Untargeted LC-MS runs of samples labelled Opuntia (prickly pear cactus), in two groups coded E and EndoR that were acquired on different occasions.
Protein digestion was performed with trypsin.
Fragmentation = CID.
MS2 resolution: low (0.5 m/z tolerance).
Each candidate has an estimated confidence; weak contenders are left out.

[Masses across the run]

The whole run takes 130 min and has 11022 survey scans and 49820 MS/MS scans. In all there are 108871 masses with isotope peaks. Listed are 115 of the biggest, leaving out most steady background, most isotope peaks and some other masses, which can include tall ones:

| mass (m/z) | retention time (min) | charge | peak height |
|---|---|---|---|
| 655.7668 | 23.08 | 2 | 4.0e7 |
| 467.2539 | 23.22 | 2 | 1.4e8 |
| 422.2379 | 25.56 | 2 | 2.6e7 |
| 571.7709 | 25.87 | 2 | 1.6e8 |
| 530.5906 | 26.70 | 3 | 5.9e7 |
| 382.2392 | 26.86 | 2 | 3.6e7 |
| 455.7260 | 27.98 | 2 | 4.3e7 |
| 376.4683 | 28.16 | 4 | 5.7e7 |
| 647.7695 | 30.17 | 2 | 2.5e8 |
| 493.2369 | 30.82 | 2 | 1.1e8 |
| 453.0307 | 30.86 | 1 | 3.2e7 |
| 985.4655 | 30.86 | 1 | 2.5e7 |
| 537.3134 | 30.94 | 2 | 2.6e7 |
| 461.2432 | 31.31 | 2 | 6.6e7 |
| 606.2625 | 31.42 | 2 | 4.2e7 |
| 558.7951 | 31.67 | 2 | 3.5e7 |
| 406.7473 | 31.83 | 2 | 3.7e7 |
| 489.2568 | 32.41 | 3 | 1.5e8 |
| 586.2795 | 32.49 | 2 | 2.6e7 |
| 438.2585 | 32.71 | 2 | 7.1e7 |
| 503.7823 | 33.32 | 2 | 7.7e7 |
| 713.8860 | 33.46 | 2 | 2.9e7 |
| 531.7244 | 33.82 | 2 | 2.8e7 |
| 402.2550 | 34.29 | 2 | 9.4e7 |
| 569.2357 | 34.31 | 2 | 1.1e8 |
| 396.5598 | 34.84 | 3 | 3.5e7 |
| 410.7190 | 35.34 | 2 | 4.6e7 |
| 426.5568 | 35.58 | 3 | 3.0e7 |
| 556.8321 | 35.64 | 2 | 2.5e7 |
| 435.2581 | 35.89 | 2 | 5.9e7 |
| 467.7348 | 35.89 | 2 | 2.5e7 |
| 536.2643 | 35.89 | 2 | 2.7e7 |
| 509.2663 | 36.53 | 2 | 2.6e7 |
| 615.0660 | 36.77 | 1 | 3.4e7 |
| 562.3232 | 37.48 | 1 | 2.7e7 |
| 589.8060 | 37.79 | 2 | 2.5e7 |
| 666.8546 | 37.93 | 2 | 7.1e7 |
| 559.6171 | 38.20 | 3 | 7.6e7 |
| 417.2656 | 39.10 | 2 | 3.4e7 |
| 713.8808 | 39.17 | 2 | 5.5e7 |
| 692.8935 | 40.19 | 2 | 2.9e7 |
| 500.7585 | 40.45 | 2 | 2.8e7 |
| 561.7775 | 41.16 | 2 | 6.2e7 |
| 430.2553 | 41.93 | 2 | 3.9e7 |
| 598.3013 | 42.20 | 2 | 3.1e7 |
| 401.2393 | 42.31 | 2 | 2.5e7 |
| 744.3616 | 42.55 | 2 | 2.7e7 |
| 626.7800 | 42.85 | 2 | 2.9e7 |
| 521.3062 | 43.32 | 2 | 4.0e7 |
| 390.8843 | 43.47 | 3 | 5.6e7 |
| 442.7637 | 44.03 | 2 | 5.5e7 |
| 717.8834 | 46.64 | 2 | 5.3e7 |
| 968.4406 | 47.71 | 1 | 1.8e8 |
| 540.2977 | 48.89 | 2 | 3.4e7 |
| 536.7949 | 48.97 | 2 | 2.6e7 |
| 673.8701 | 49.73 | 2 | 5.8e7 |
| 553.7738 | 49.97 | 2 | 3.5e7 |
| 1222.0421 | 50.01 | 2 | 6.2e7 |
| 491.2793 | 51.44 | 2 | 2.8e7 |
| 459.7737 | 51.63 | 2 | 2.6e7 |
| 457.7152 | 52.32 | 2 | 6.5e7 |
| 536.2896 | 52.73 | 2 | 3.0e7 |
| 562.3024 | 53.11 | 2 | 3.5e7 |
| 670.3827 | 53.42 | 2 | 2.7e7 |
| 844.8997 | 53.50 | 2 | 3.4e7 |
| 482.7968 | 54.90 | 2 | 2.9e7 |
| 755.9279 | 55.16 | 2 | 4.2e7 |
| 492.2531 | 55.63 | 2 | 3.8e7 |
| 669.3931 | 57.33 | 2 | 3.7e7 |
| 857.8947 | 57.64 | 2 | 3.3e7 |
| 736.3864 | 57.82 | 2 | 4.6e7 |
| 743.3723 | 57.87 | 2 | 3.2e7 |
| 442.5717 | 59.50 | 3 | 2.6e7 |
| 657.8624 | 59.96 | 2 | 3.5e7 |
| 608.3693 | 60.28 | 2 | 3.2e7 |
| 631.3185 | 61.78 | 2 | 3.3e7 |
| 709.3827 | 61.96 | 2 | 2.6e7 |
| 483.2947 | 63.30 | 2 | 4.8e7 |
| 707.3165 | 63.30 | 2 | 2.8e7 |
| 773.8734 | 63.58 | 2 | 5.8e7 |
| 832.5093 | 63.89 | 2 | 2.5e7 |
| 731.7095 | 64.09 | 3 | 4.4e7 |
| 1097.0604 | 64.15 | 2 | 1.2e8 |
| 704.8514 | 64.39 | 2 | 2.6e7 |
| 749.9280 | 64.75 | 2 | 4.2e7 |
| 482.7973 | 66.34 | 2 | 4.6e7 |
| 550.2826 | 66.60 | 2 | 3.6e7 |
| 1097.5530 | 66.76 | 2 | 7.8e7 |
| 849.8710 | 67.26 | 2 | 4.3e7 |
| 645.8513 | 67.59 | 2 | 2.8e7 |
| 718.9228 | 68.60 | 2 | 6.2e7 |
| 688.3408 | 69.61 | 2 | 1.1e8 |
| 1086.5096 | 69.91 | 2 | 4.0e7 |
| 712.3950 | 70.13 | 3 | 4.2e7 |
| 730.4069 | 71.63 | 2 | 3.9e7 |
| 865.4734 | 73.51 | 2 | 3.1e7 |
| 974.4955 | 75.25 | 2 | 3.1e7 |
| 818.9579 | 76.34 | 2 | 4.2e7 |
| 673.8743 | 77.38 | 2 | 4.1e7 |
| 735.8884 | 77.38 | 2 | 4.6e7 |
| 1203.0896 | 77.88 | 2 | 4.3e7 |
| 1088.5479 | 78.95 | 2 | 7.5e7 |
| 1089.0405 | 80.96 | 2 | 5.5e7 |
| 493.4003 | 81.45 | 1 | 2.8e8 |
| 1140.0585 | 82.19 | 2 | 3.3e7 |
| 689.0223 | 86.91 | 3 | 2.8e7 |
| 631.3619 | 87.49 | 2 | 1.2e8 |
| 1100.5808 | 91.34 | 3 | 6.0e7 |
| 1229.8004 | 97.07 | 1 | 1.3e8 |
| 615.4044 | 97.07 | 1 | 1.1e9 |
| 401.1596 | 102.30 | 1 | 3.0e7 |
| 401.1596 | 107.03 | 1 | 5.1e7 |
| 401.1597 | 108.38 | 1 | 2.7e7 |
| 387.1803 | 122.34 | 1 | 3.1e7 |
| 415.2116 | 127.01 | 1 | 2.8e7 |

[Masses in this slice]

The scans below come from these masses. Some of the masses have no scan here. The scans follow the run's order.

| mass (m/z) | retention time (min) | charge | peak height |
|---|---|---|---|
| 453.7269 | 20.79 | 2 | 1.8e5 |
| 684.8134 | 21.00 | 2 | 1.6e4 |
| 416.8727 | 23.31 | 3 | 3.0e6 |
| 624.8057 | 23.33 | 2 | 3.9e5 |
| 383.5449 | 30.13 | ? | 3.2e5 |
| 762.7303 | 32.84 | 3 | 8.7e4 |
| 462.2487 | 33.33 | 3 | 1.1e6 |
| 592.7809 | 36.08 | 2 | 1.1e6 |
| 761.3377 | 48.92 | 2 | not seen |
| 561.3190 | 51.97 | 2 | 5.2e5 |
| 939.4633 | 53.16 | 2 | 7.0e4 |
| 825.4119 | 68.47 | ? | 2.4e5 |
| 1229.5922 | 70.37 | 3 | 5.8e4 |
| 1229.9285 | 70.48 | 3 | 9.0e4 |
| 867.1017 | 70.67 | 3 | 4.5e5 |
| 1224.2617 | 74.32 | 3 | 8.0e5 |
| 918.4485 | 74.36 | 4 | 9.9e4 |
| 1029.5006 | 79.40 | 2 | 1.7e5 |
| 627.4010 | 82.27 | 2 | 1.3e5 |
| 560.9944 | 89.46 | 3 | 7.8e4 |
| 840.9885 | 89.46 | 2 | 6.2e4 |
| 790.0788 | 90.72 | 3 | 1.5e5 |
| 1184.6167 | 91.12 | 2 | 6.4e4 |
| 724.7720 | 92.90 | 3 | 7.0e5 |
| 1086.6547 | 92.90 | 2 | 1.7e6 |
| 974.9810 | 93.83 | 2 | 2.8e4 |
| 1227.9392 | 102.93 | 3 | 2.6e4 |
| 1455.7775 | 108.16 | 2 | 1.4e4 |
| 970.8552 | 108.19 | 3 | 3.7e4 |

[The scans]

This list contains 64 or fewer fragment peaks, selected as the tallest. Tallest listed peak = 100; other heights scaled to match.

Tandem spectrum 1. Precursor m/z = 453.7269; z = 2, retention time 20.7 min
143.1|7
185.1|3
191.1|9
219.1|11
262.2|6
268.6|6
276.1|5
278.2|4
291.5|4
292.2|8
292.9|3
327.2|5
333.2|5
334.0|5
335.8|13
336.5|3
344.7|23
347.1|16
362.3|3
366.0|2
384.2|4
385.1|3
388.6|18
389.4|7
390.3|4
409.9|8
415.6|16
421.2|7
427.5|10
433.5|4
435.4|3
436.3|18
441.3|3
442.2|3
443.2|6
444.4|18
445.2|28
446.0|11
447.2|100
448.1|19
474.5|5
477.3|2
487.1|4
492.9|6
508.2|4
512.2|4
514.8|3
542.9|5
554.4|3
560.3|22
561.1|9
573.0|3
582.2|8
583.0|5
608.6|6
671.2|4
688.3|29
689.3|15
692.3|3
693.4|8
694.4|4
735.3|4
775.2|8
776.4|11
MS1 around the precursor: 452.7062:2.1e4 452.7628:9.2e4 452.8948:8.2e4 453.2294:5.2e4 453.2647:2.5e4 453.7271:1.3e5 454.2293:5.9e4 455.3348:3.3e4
Candidates, best first:
  MSQNGITR (highly likely)
Peak identities: y2 = 276.1; y5 = 560.3; y6 = 688.3; y6++ = 344.7; y7 = 775.2; b2 = 219.1; b3 = 347.1; b4-H2O = 443.2; a2 = 191.1; y5 isotope = 561.1; y6 isotope = 689.3

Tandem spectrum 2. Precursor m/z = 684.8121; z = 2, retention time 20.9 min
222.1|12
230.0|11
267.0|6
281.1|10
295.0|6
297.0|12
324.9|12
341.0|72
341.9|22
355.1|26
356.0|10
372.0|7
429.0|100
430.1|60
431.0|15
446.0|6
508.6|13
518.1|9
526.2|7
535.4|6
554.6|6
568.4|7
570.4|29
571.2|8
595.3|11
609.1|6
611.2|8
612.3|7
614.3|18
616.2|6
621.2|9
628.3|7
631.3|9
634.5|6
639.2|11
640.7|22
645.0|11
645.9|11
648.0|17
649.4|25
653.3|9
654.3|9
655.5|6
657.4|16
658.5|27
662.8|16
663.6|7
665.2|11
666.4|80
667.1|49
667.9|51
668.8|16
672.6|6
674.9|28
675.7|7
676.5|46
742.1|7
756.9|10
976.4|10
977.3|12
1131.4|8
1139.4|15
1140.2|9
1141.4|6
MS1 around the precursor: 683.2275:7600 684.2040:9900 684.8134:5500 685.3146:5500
Candidates, best first: no peptide assigned

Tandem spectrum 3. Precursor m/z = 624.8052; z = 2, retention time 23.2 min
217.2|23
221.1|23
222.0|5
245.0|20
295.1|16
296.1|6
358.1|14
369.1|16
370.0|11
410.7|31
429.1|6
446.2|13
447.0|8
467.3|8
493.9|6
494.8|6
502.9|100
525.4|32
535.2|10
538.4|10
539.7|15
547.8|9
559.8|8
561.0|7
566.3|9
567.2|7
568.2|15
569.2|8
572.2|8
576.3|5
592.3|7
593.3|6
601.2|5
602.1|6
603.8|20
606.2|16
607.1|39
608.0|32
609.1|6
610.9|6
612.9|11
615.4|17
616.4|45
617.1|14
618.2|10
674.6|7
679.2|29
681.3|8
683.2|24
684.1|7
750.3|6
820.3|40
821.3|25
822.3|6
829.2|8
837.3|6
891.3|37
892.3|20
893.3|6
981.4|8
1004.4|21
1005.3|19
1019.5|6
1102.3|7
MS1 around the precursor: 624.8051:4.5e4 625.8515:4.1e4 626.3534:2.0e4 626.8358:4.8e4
Candidates, best first:
  MIIAHDNSGYK (almost certain)
Peak identities: y5 = 568.2; y6 = 683.2; y7 = 820.3; y7++ = 410.7; y8 = 891.3; y8++ = 446.2; y9 = 1004.4; y9++ = 502.9; b2 = 245.0; b3 = 358.1; b4 = 429.1; b5 = 566.3; b6 = 681.3; b10 = 1102.3; a2 = 217.2; y6 isotope = 684.1; y7 isotope = 821.3; y8 isotope = 892.3

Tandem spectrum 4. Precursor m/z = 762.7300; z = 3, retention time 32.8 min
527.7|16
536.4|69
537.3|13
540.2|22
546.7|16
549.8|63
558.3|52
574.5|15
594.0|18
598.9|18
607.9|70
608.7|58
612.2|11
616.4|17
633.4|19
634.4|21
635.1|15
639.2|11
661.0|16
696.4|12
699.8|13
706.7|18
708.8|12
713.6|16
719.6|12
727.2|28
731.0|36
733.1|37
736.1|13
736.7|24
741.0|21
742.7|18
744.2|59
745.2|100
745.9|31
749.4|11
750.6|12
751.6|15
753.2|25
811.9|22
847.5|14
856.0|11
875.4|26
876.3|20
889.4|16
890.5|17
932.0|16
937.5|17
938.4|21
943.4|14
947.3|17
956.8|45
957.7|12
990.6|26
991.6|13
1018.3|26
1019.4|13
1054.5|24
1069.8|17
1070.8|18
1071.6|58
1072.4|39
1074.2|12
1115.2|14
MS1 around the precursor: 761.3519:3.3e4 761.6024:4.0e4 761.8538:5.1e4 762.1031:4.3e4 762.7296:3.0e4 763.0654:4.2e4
Candidates, best first:
  KAVEAGDQSASAVPSQGQSINIK at M+1 (about even)
Peak identities: y5 = 574.5; y10 = 1071.6; y10++ = 536.4; y15++ = 744.2; b12++ = 558.3; b13++ = 607.9; b15++ = 699.8; b20++ = 956.8

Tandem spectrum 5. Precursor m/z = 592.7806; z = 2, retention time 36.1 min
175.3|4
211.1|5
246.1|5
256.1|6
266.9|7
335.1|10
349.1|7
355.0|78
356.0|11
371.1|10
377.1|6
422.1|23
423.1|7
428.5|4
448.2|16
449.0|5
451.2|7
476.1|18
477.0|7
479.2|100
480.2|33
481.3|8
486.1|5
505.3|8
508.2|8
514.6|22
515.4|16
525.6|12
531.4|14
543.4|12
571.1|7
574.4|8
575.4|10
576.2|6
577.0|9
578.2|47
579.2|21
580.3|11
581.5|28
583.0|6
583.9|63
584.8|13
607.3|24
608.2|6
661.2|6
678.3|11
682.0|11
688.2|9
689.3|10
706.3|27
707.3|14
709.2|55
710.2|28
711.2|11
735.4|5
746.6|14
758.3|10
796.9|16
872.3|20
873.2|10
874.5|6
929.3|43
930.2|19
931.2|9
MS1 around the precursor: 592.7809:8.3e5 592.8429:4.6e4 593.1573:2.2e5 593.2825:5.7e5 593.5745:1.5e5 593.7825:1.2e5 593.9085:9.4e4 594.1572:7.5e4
Candidates, best first:
  VGVGYMVGSC(cam)R (almost certain)
Peak identities: y2 = 335.1; y3 = 422.1; y4 = 479.2; y5 = 578.2; y6 = 709.2; y6++ = 355.0; y7 = 872.3; y8 = 929.3; y10++ = 543.4; b3 = 256.1; b5 = 476.1; b6 = 607.3; b7 = 706.3; b7-H2O = 688.2; a5 = 448.2; a7 = 678.3; a8 = 735.4; p-H2O++ = 583.9; y3 isotope = 423.1; b5 isotope = 477.0; y4 isotope = 480.2; y5 isotope = 579.2; b6 isotope = 608.2; b7 isotope = 707.3; y6 isotope = 710.2; y7 isotope = 873.2; y8 isotope = 930.2

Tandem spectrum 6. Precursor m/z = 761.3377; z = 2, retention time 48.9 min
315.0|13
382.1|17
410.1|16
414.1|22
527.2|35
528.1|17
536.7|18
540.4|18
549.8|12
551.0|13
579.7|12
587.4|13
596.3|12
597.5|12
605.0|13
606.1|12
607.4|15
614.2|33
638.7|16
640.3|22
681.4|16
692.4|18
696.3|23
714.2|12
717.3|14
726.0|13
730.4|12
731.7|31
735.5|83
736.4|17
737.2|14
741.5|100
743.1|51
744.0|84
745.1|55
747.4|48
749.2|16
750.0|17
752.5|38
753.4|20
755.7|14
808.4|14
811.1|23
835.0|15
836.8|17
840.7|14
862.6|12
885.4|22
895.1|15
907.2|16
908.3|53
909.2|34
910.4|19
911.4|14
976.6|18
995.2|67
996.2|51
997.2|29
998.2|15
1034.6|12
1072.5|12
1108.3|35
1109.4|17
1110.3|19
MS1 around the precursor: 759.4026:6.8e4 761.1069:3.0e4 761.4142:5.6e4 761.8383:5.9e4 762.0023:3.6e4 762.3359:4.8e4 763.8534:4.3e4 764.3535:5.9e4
Candidates, best first:
  AGADVISPSDMMDGR (highly likely)
Peak identities: y7 = 811.1; y8 = 908.3; y9 = 995.2; y10 = 1108.3; b4 = 315.0; b5 = 414.1; b6 = 527.2; b7 = 614.2; p-H2O++ = 752.5; y8 isotope = 909.2; y9 isotope = 996.2; y10 isotope = 1109.4

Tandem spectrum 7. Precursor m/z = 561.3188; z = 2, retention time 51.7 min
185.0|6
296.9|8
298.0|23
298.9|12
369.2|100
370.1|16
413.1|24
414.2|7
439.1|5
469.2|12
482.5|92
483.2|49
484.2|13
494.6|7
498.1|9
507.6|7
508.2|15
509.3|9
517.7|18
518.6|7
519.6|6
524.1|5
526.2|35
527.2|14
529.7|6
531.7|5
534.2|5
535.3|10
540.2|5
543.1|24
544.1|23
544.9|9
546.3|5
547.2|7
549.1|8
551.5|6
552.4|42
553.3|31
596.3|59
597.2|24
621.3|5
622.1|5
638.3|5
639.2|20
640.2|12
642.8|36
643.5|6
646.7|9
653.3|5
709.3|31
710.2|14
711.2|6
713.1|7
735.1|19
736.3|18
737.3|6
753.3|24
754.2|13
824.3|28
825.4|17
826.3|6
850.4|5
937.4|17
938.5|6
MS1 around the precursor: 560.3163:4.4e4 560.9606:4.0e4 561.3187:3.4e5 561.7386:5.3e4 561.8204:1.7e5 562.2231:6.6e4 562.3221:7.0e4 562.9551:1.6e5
Candidates, best first:
  SPLDIINPPR (almost certain)
Peak identities: y3 = 369.2; y4 = 483.2; y5 = 596.3; y6 = 709.3; y7 = 824.3; y8 = 937.4; y8++ = 469.2; y9++ = 517.7; b2 = 185.0; b3 = 298.0; b4 = 413.1; b5 = 526.2; b6 = 639.2; b7 = 753.3; b8 = 850.4; b5-H2O = 508.2; b6-H2O = 621.3; p-H2O++ = 552.4; y3 isotope = 370.1; b4 isotope = 414.2; y4 isotope = 484.2; b5 isotope = 527.2; y5 isotope = 597.2; y6 isotope = 710.2; b7 isotope = 754.2; y7 isotope = 825.4; y8 isotope = 938.5

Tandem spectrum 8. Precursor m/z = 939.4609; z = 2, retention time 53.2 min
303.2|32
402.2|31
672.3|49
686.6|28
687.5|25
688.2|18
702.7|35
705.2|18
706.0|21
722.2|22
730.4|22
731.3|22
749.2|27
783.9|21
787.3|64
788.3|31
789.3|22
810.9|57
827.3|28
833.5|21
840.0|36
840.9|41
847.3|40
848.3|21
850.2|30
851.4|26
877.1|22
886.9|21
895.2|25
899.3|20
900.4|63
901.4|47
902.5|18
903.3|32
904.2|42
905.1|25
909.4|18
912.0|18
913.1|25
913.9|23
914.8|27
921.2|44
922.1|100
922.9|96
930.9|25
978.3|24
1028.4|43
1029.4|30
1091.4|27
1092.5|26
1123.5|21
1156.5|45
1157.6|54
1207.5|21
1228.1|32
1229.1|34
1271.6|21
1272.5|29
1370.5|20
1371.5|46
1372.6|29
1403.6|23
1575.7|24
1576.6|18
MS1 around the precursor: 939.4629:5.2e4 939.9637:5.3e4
Candidates, best first:
  AQLYMDGAQIDGNVVGAR (almost certain)
Peak identities: y3 = 303.2; y4 = 402.2; y7 = 672.3; y8 = 787.3; y9 = 900.4; y10 = 1028.4; y12 = 1156.5; y13 = 1271.6; y16++ = 840.0; y17++ = 904.2; b6 = 722.2; b8 = 850.2; b9 = 978.3; b10 = 1091.4; b15 = 1575.7; b6-NH3 = 705.2; y8 isotope = 788.3; y10 isotope = 1029.4; b15 isotope = 1576.6

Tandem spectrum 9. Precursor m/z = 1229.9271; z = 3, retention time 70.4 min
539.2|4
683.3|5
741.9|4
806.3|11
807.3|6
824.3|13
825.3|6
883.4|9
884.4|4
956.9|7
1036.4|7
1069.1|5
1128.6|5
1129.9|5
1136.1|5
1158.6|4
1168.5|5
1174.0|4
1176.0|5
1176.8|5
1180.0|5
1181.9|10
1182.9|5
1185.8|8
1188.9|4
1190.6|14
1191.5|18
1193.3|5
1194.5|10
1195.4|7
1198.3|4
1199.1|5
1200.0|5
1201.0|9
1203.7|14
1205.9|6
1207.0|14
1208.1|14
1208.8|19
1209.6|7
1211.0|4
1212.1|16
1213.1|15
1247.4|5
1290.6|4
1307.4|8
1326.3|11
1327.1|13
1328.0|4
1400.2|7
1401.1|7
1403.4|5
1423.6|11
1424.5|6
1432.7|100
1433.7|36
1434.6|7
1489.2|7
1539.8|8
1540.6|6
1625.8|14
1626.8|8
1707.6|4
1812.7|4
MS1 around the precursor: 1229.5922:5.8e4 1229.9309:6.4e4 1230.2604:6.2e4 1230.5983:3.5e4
Candidates, best first:
  APIGVGDTIPDGTLPYFDENDQM(ox)QN(deam)VSIHSLAAGK (about even)
  APIGVGDTIPDGTLPYFDEN(deam)DQM(ox)QNVSIHSLAAGK (less likely)
  APIGVGDTIPDGTLPYFDENDQM(ox)Q(deam)NVSIHSLAAGK (less likely)
  APIGVGDTIPDGTLPYFDENDQM(ox)QNVSIHSLAAGK at M+1 (less likely)
Peak identities under the best match: y7 = 683.3; y9 = 883.4; y21++ = 1191.5; y22++ = 1247.4; y24++ = 1327.1; y26++ = 1432.7; y27++ = 1489.2; y28++ = 1539.8; y30++ = 1625.8; b9 = 824.3; b11 = 1036.4; b13 = 1194.5; b14 = 1307.4; b22++ = 1158.6; y21-H2O++ = 1181.9; y26-H2O++ = 1423.6; b9-H2O = 806.3; b9-H2O isotope = 807.3; b9 isotope = 825.3; y9 isotope = 884.4; b13 isotope = 1195.4

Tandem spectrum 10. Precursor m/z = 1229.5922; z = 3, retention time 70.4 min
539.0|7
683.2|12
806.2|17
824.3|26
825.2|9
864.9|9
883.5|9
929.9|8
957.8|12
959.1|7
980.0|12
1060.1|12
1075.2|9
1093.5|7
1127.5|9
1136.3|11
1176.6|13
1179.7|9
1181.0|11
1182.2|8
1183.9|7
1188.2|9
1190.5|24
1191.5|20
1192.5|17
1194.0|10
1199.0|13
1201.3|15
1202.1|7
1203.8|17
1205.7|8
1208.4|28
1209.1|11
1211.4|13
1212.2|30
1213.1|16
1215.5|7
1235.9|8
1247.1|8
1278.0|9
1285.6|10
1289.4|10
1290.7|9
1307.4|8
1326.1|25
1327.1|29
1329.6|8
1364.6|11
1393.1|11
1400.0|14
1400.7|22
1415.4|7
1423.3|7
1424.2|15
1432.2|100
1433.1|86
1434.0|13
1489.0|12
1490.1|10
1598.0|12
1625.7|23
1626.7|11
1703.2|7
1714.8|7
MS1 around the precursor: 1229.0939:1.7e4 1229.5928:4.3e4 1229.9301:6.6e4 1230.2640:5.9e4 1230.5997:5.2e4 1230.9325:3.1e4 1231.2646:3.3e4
Candidates, best first:
  APIGVGDTIPDGTLPYFDENDQM(ox)QNVSIHSLAAGK (highly likely)
Peak identities: y7 = 683.2; y9 = 883.5; y16++ = 864.9; y21++ = 1190.5; y22++ = 1247.1; y24++ = 1326.1; y26++ = 1432.2; y27++ = 1489.0; y30++ = 1625.7; y32++ = 1703.2; b9 = 824.3; b12 = 1093.5; b17 = 1714.8; b19++ = 980.0; y26-H2O++ = 1423.3; b13-H2O = 1176.6; b9 isotope = 825.2

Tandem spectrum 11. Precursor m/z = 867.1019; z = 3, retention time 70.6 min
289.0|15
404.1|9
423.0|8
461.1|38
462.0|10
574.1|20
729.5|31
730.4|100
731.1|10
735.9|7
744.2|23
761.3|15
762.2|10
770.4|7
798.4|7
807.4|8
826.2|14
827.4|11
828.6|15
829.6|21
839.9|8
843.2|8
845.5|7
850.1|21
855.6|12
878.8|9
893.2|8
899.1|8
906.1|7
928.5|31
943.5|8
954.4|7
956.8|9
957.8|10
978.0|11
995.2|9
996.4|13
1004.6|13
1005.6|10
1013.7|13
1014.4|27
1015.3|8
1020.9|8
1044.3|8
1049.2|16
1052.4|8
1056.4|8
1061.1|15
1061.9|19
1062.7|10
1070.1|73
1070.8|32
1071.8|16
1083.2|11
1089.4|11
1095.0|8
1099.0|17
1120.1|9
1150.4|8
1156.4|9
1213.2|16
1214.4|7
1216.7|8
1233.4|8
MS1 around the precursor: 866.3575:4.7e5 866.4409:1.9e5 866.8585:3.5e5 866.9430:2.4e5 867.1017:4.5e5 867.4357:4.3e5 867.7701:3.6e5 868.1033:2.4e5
Candidates, best first:
  GRDTVSQPINVTC(cam)EVQQLLGN(deam)NR (about even)
  GRDTVSQPINVTC(cam)EVQQLLGNN(deam)R (less likely)
Peak identities under the best match: y2 = 289.0; y3 = 404.1; y4 = 461.1; y5 = 574.1; y8 = 943.5; y16++ = 928.5; b7 = 744.2; b9 = 954.4; b16++ = 893.2; b17++ = 956.8; b18++ = 1013.7; b19++ = 1070.1; b20++ = 1099.0; b21++ = 1156.4; b22++ = 1213.2; y7-NH3 = 798.4; b11-NH3 = 1150.4; b14-H2O++ = 770.4; b18-H2O++ = 1004.6; b19-H2O++ = 1061.1; b20-H2O++ = 1089.4; y4 isotope = 462.0

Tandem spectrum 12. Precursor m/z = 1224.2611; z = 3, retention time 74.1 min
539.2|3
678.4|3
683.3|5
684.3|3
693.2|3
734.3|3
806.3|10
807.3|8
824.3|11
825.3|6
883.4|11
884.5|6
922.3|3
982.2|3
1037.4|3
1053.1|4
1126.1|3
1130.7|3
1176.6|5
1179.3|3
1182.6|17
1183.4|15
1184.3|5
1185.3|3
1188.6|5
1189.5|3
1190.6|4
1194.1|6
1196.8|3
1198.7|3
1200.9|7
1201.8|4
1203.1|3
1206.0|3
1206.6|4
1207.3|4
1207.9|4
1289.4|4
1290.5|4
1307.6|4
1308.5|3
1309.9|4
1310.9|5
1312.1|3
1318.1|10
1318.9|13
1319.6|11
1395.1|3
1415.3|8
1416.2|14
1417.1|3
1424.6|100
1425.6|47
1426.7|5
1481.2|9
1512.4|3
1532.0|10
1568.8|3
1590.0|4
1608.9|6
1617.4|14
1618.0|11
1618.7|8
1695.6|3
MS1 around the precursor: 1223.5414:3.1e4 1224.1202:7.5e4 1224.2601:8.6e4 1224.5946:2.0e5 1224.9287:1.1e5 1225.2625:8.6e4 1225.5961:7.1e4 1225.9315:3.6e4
Compared with scan 10, this peptide measures about 15.99 Da lighter. Shared peaks include scan 10's b9, y7 and y9. Shifted by that mass, divided by the ion's charge: that scan's y21++ to 1182.6, y24++ to 1318.1, y26++ to 1424.6, y27++ to 1481.2, y30++ to 1617.4.
Candidates, best first:
  APIGVGDTIPDGTLPYFDENDQMQNVSIHSLAAGK (highly likely)
Peak identities: y7 = 683.3; y9 = 883.4; y13++ = 678.4; y21++ = 1182.6; y24++ = 1318.1; y26++ = 1424.6; y27++ = 1481.2; y30++ = 1617.4; b9 = 824.3; b14 = 1307.6; y12-H2O = 1206.6; y26-H2O++ = 1415.3; b9-H2O = 806.3; b9 isotope = 825.3; y9 isotope = 884.5; b14 isotope = 1308.5

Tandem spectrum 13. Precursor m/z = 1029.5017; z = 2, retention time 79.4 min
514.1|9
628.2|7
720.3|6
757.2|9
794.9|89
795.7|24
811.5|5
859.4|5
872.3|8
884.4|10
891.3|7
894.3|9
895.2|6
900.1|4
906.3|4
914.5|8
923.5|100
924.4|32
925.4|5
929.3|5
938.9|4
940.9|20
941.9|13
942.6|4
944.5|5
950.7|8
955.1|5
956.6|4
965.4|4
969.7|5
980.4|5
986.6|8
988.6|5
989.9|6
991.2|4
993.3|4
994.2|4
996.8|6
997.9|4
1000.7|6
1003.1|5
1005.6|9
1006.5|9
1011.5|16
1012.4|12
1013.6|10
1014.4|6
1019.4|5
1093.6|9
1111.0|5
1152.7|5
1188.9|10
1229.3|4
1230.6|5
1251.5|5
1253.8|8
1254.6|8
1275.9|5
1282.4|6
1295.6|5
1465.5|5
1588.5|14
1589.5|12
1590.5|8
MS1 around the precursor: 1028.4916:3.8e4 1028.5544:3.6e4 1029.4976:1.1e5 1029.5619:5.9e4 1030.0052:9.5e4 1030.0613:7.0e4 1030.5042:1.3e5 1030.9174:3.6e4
Candidates, best first:
  GIGIEPPFDIFDENPQNR (almost certain)
Peak identities: y4 = 514.1; y5 = 628.2; y6 = 757.2; y7 = 872.3; y8 = 1019.4; y13 = 1588.5; y13++ = 794.9; y14++ = 859.4; y16++ = 944.5; b8 = 811.5; y10-H2O = 1229.3; y13 isotope = 1589.5

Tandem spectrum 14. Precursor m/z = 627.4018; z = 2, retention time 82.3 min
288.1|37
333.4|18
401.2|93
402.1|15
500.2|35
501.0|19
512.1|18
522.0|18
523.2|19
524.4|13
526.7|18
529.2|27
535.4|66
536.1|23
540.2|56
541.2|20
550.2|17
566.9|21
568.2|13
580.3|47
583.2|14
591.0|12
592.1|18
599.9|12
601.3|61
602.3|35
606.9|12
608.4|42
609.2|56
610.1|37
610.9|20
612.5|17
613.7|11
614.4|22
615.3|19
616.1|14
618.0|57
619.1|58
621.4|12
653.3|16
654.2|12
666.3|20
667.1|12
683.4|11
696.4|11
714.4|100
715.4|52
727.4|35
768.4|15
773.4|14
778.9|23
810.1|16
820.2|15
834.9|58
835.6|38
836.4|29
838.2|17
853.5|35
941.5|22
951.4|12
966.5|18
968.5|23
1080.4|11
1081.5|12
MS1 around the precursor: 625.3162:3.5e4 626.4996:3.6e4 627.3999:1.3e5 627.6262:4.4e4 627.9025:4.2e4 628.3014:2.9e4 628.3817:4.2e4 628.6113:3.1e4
Candidates, best first:
  ALQNLITVLLR (almost certain)
Peak identities: y2 = 288.1; y3 = 401.2; y4 = 500.2; y5 = 601.3; y6 = 714.4; y8 = 941.5; y9++ = 535.4; y10++ = 592.1; b5 = 540.2; b6 = 653.3; b8 = 853.5; b9 = 966.5; y6-H2O = 696.4; b5-NH3 = 523.2; p-H2O++ = 618.0; y3 isotope = 402.1; b5 isotope = 541.2; y6 isotope = 715.4

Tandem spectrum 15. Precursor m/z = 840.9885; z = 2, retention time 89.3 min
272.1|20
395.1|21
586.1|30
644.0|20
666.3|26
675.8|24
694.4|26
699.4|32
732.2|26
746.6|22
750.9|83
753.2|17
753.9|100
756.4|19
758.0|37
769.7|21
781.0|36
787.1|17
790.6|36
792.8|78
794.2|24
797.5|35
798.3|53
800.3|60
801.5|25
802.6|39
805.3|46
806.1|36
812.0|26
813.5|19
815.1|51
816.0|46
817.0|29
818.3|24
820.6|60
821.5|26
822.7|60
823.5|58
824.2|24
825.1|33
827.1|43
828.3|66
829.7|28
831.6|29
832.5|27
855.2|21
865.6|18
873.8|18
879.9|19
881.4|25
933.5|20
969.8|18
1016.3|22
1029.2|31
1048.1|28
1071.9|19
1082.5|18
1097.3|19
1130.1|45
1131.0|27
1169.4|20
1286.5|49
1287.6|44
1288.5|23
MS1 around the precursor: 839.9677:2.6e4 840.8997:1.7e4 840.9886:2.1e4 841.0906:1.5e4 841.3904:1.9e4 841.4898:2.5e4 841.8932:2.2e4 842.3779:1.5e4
Candidates, best first:
  SPPLPYLLSSLLQPR (highly likely)
Peak identities: y2 = 272.1; y7 = 800.3; y11 = 1286.5; y11++ = 644.0; y14++ = 797.5; b4 = 395.1; b8 = 881.4; y7 isotope = 801.5; y11 isotope = 1287.6

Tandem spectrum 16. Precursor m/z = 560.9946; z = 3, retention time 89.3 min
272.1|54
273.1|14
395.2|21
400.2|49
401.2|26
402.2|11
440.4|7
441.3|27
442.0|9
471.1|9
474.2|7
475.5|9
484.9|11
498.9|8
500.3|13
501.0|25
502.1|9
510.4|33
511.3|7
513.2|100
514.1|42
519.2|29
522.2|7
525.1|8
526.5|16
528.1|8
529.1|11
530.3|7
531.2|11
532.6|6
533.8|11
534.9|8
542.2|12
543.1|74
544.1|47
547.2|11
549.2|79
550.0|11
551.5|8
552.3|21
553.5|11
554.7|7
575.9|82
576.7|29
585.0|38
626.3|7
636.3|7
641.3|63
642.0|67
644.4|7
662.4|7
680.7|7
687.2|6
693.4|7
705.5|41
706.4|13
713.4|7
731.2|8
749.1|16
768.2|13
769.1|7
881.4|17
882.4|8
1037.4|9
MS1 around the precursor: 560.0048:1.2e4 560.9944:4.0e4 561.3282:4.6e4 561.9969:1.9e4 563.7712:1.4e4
Same neutral mass as scan 15, at another charge and at about the same time. Recurring here: scan 15's b4, b8 and y2.
Candidates, best first:
  SPPLPYLLSSLLQPR (almost certain)
Peak identities: y2 = 272.1; y3 = 400.2; y4 = 513.2; y5 = 626.3; y6 = 713.4; y13++ = 749.1; b4 = 395.2; b7 = 768.2; b8 = 881.4; b8++ = 441.3; b9++ = 484.9; b11++ = 585.0; b12++ = 641.3; b13++ = 705.5; b5-H2O = 474.2; b11-H2O++ = 575.9; y4 isotope = 514.1; b7 isotope = 769.1; b8 isotope = 882.4

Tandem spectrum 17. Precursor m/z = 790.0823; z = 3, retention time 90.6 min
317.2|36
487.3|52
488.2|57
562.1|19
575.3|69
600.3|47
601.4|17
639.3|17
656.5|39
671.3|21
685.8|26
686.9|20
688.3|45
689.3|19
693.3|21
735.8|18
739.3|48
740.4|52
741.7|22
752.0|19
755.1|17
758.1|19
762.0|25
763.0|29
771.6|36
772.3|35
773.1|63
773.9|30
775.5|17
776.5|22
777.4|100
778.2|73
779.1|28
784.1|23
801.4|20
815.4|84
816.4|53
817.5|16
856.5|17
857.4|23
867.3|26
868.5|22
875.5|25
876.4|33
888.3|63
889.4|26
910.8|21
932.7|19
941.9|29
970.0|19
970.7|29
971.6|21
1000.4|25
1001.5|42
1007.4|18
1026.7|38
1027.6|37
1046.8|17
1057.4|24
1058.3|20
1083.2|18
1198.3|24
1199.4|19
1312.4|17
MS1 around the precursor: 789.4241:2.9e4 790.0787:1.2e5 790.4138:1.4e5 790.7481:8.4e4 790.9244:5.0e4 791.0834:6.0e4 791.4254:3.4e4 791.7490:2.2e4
Candidates, best first:
  LYQVEYAMEAIGNAGSAIGILGK (almost certain)
Peak identities: y3 = 317.2; y5 = 487.3; y6 = 600.3; y7 = 671.3; y9 = 815.4; y11 = 1000.4; y12 = 1057.4; y15++ = 685.8; y21++ = 1046.8; b7 = 867.3; b10 = 1198.3; b11++ = 656.5; b14++ = 777.4; b18++ = 941.9; b19++ = 970.0; b20++ = 1026.7; b21++ = 1083.2; y18++ or y10-H2O = 868.5; b18-H2O++ or y19++ = 932.7; p-H2O+++ = 784.1; y6 isotope = 601.4; y9 isotope = 816.4; b10 isotope = 1199.4

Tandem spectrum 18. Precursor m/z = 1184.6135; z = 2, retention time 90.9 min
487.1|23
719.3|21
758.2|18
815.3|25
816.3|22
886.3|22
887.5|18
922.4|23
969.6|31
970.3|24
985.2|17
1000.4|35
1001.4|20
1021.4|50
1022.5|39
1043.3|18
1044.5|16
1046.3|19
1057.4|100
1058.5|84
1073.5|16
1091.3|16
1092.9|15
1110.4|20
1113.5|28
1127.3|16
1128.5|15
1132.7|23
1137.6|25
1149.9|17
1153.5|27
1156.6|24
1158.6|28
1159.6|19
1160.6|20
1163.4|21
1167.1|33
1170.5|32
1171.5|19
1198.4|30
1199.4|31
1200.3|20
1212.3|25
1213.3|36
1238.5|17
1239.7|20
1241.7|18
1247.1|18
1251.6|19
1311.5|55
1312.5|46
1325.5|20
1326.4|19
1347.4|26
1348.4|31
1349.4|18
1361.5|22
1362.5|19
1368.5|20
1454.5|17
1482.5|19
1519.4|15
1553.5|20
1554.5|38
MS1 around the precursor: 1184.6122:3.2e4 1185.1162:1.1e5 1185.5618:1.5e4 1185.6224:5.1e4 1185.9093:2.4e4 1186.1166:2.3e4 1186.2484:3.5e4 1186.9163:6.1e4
The same neutral mass as scan 17, at another charge and at about the same time. Shared peaks include that scan's b10, y9, y11 and y12.
Candidates, best first:
  LYQVEYAMEAIGNAGSAIGILGK (highly likely)
Peak identities: y8 = 758.2; y9 = 815.3; y10 = 886.3; y11 = 1000.4; y12 = 1057.4; y13 = 1170.5; y14 = 1241.7; b9 = 1127.3; b10 = 1198.4; b11 = 1311.5; b12 = 1368.5; b13 = 1482.5; b14 = 1553.5; y13-NH3 = 1153.5; b9-NH3 = 1110.4; a8 = 970.3; a13 = 1454.5; y5 or b4-NH3 = 487.1; y11 isotope = 1001.4; y12 isotope = 1058.5; y13 isotope = 1171.5; b11 isotope = 1312.5

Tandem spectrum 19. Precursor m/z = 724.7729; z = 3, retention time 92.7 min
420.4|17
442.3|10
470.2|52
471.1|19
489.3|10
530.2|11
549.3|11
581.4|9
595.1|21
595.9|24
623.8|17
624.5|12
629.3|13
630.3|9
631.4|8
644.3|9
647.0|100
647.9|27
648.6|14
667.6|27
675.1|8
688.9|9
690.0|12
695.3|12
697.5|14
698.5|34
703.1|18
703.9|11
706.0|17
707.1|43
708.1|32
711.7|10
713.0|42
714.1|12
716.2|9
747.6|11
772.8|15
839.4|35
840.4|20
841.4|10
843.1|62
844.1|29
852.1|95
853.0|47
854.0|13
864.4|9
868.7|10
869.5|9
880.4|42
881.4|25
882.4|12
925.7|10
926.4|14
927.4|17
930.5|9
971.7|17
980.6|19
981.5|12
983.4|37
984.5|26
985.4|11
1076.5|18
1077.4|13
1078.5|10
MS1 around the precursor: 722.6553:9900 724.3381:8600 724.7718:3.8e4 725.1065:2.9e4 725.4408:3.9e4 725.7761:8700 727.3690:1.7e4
Candidates, best first:
  IVTGVPEAIPVIGSPLVELLR (almost certain)
Peak identities: y4 = 530.2; y5 = 629.3; y7 = 839.4; y8 = 926.4; y9 = 983.4; y12++ = 647.0; y16++ = 852.1; y19++ = 980.6; b5 = 470.2; b9 = 880.4; b10++ = 489.3; b11 = 1076.5; b13++ = 623.8; b15-H2O++ = 707.1; b5 isotope = 471.1; y7 isotope = 840.4; b9 isotope = 881.4; y9 isotope = 984.5; b11 isotope = 1077.4

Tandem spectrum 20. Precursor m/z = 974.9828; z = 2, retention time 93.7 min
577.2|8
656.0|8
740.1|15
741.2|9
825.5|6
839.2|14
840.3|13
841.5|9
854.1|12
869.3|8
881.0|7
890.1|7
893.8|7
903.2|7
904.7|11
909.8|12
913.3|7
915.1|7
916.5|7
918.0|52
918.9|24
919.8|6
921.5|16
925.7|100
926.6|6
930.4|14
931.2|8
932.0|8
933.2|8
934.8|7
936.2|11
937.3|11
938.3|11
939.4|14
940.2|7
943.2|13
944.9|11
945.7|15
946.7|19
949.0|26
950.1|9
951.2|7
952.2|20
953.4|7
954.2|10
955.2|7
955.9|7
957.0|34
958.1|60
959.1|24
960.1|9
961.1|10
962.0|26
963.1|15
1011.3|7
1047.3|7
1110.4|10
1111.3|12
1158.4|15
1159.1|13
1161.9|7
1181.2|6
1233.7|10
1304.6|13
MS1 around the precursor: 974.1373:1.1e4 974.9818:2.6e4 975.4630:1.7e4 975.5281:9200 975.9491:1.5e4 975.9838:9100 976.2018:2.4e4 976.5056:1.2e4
Candidates, best first:
  DPESQVLELVVYDWEK (highly likely)
Peak identities: y4 = 577.2; y5 = 740.1; y6 = 839.2; b10 = 1110.4; y7-NH3 = 921.5; y5 isotope = 741.2

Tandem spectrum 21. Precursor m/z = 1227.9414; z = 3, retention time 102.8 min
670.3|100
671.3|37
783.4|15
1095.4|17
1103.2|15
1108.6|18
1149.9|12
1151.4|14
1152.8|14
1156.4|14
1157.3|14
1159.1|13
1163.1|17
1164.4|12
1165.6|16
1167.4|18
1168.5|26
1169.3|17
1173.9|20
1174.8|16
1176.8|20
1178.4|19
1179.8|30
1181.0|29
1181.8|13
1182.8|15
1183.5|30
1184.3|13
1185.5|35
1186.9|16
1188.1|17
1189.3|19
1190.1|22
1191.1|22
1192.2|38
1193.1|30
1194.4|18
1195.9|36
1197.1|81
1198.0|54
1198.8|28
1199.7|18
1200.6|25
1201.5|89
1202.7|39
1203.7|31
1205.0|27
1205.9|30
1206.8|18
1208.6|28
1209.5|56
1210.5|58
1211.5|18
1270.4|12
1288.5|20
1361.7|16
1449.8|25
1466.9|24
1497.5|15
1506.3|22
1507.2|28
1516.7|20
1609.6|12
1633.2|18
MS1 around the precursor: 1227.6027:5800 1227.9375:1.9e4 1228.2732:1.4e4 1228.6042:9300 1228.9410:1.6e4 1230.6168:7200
Candidates, best first:
  EGYISVTPLGALSPAEVDC(cam)QTFFNDWLPGVLER at M+1 (about even)
Peak identities: y6 = 670.3; y7 = 783.4; y20++ = 1197.1; y27++ = 1516.7; y29++ = 1609.6; b12 = 1201.5; b22++ = 1168.5; b26++ = 1449.8; b27++ = 1506.3; b30++ = 1633.2; b12-H2O = 1183.5; y6 isotope = 671.3; b12-H2O isotope = 1184.3; b12 isotope = 1202.7

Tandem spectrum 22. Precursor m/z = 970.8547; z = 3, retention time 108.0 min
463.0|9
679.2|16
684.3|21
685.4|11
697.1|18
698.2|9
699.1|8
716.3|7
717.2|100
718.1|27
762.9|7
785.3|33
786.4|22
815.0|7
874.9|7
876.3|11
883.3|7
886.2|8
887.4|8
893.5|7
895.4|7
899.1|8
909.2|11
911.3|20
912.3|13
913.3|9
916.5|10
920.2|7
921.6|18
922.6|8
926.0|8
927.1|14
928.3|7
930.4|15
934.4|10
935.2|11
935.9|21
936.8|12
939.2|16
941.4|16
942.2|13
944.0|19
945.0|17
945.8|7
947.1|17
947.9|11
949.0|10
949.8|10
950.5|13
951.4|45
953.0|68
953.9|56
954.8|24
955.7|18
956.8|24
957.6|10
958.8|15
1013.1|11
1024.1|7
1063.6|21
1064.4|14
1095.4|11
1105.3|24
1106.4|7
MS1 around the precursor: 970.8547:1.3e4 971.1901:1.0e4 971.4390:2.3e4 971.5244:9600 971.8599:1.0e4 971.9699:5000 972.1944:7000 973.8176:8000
Candidates, best first:
  ELNDPENAVIGAFAGALTGAITTPLDVIK (about even)
  ELNDPENAIIGAFAGAITGAVTTPLDVIK (less likely)
Peak identities under the best match: y6 = 684.3; b8 = 883.3; b21++ = 1013.1; b22++ = 1063.6; y7 or b16++ = 785.3; y6 isotope = 685.4

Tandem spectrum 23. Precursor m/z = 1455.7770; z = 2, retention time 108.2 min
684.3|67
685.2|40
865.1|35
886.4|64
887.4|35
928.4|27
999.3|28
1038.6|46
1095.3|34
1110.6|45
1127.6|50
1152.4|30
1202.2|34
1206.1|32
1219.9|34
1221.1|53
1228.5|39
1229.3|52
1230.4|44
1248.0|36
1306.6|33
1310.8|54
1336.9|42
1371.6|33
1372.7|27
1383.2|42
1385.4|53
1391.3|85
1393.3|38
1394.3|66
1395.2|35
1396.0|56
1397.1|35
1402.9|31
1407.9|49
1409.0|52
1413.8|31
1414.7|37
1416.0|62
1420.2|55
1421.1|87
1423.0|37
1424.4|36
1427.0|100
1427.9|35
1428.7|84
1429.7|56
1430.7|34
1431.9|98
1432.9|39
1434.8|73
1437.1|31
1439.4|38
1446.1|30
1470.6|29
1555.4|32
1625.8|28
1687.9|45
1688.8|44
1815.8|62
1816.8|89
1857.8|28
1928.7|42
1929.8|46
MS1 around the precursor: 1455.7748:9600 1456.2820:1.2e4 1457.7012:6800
Candidates, best first:
  ELNDPENAVIGAFAGALTGAITTPLDVIK (highly likely)
Peak identities: y6 = 684.3; y8 = 886.4; y9 = 999.3; y11 = 1127.6; y17 = 1687.9; y19 = 1815.8; y28++ = 1391.3; b11 = 1152.4; a15 = 1470.6; y8 isotope = 887.4; y17 isotope = 1688.8

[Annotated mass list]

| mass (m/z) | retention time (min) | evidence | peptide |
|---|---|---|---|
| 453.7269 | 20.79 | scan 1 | MSQNGITR |
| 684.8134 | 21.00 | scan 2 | unlabelled |
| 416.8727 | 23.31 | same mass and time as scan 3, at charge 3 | MIIAHDNSGYK |
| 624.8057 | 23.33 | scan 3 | MIIAHDNSGYK |
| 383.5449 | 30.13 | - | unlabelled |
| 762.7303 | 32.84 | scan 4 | KAVEAGDQSASAVPSQGQSINIK at M+1 (uncertain) |
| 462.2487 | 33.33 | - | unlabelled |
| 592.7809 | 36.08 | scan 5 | VGVGYMVGSC(cam)R |
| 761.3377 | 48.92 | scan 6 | AGADVISPSDMMDGR |
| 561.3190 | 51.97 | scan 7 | SPLDIINPPR |
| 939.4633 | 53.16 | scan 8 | AQLYMDGAQIDGNVVGAR |
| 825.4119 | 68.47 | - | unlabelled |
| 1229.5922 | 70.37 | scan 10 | APIGVGDTIPDGTLPYFDENDQM(ox)QNVSIHSLAAGK |
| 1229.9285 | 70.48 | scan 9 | APIGVGDTIPDGTLPYFDENDQM(ox)QN(deam)VSIHSLAAGK (only a guess) |
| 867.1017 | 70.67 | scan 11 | GRDTVSQPINVTC(cam)EVQQLLGN(deam)NR (site uncertain) |
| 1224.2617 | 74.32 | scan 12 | APIGVGDTIPDGTLPYFDENDQMQNVSIHSLAAGK |
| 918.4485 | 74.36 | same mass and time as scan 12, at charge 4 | APIGVGDTIPDGTLPYFDENDQMQNVSIHSLAAGK |
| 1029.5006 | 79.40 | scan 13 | GIGIEPPFDIFDENPQNR |
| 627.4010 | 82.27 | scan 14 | ALQNLITVLLR |
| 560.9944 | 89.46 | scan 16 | SPPLPYLLSSLLQPR |
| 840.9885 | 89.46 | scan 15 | SPPLPYLLSSLLQPR |
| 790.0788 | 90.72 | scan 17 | LYQVEYAMEAIGNAGSAIGILGK |
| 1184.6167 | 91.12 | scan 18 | LYQVEYAMEAIGNAGSAIGILGK |
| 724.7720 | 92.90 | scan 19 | IVTGVPEAIPVIGSPLVELLR |
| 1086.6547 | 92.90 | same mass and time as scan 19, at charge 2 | IVTGVPEAIPVIGSPLVELLR |
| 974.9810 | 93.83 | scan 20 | DPESQVLELVVYDWEK |
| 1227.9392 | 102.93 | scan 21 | EGYISVTPLGALSPAEVDC(cam)QTFFNDWLPGVLER at M+1 (uncertain) |
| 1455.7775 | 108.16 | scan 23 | ELNDPENAVIGAFAGALTGAITTPLDVIK |
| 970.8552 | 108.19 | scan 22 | ELNDPENAVIGAFAGALTGAITTPLDVIK (only a guess) |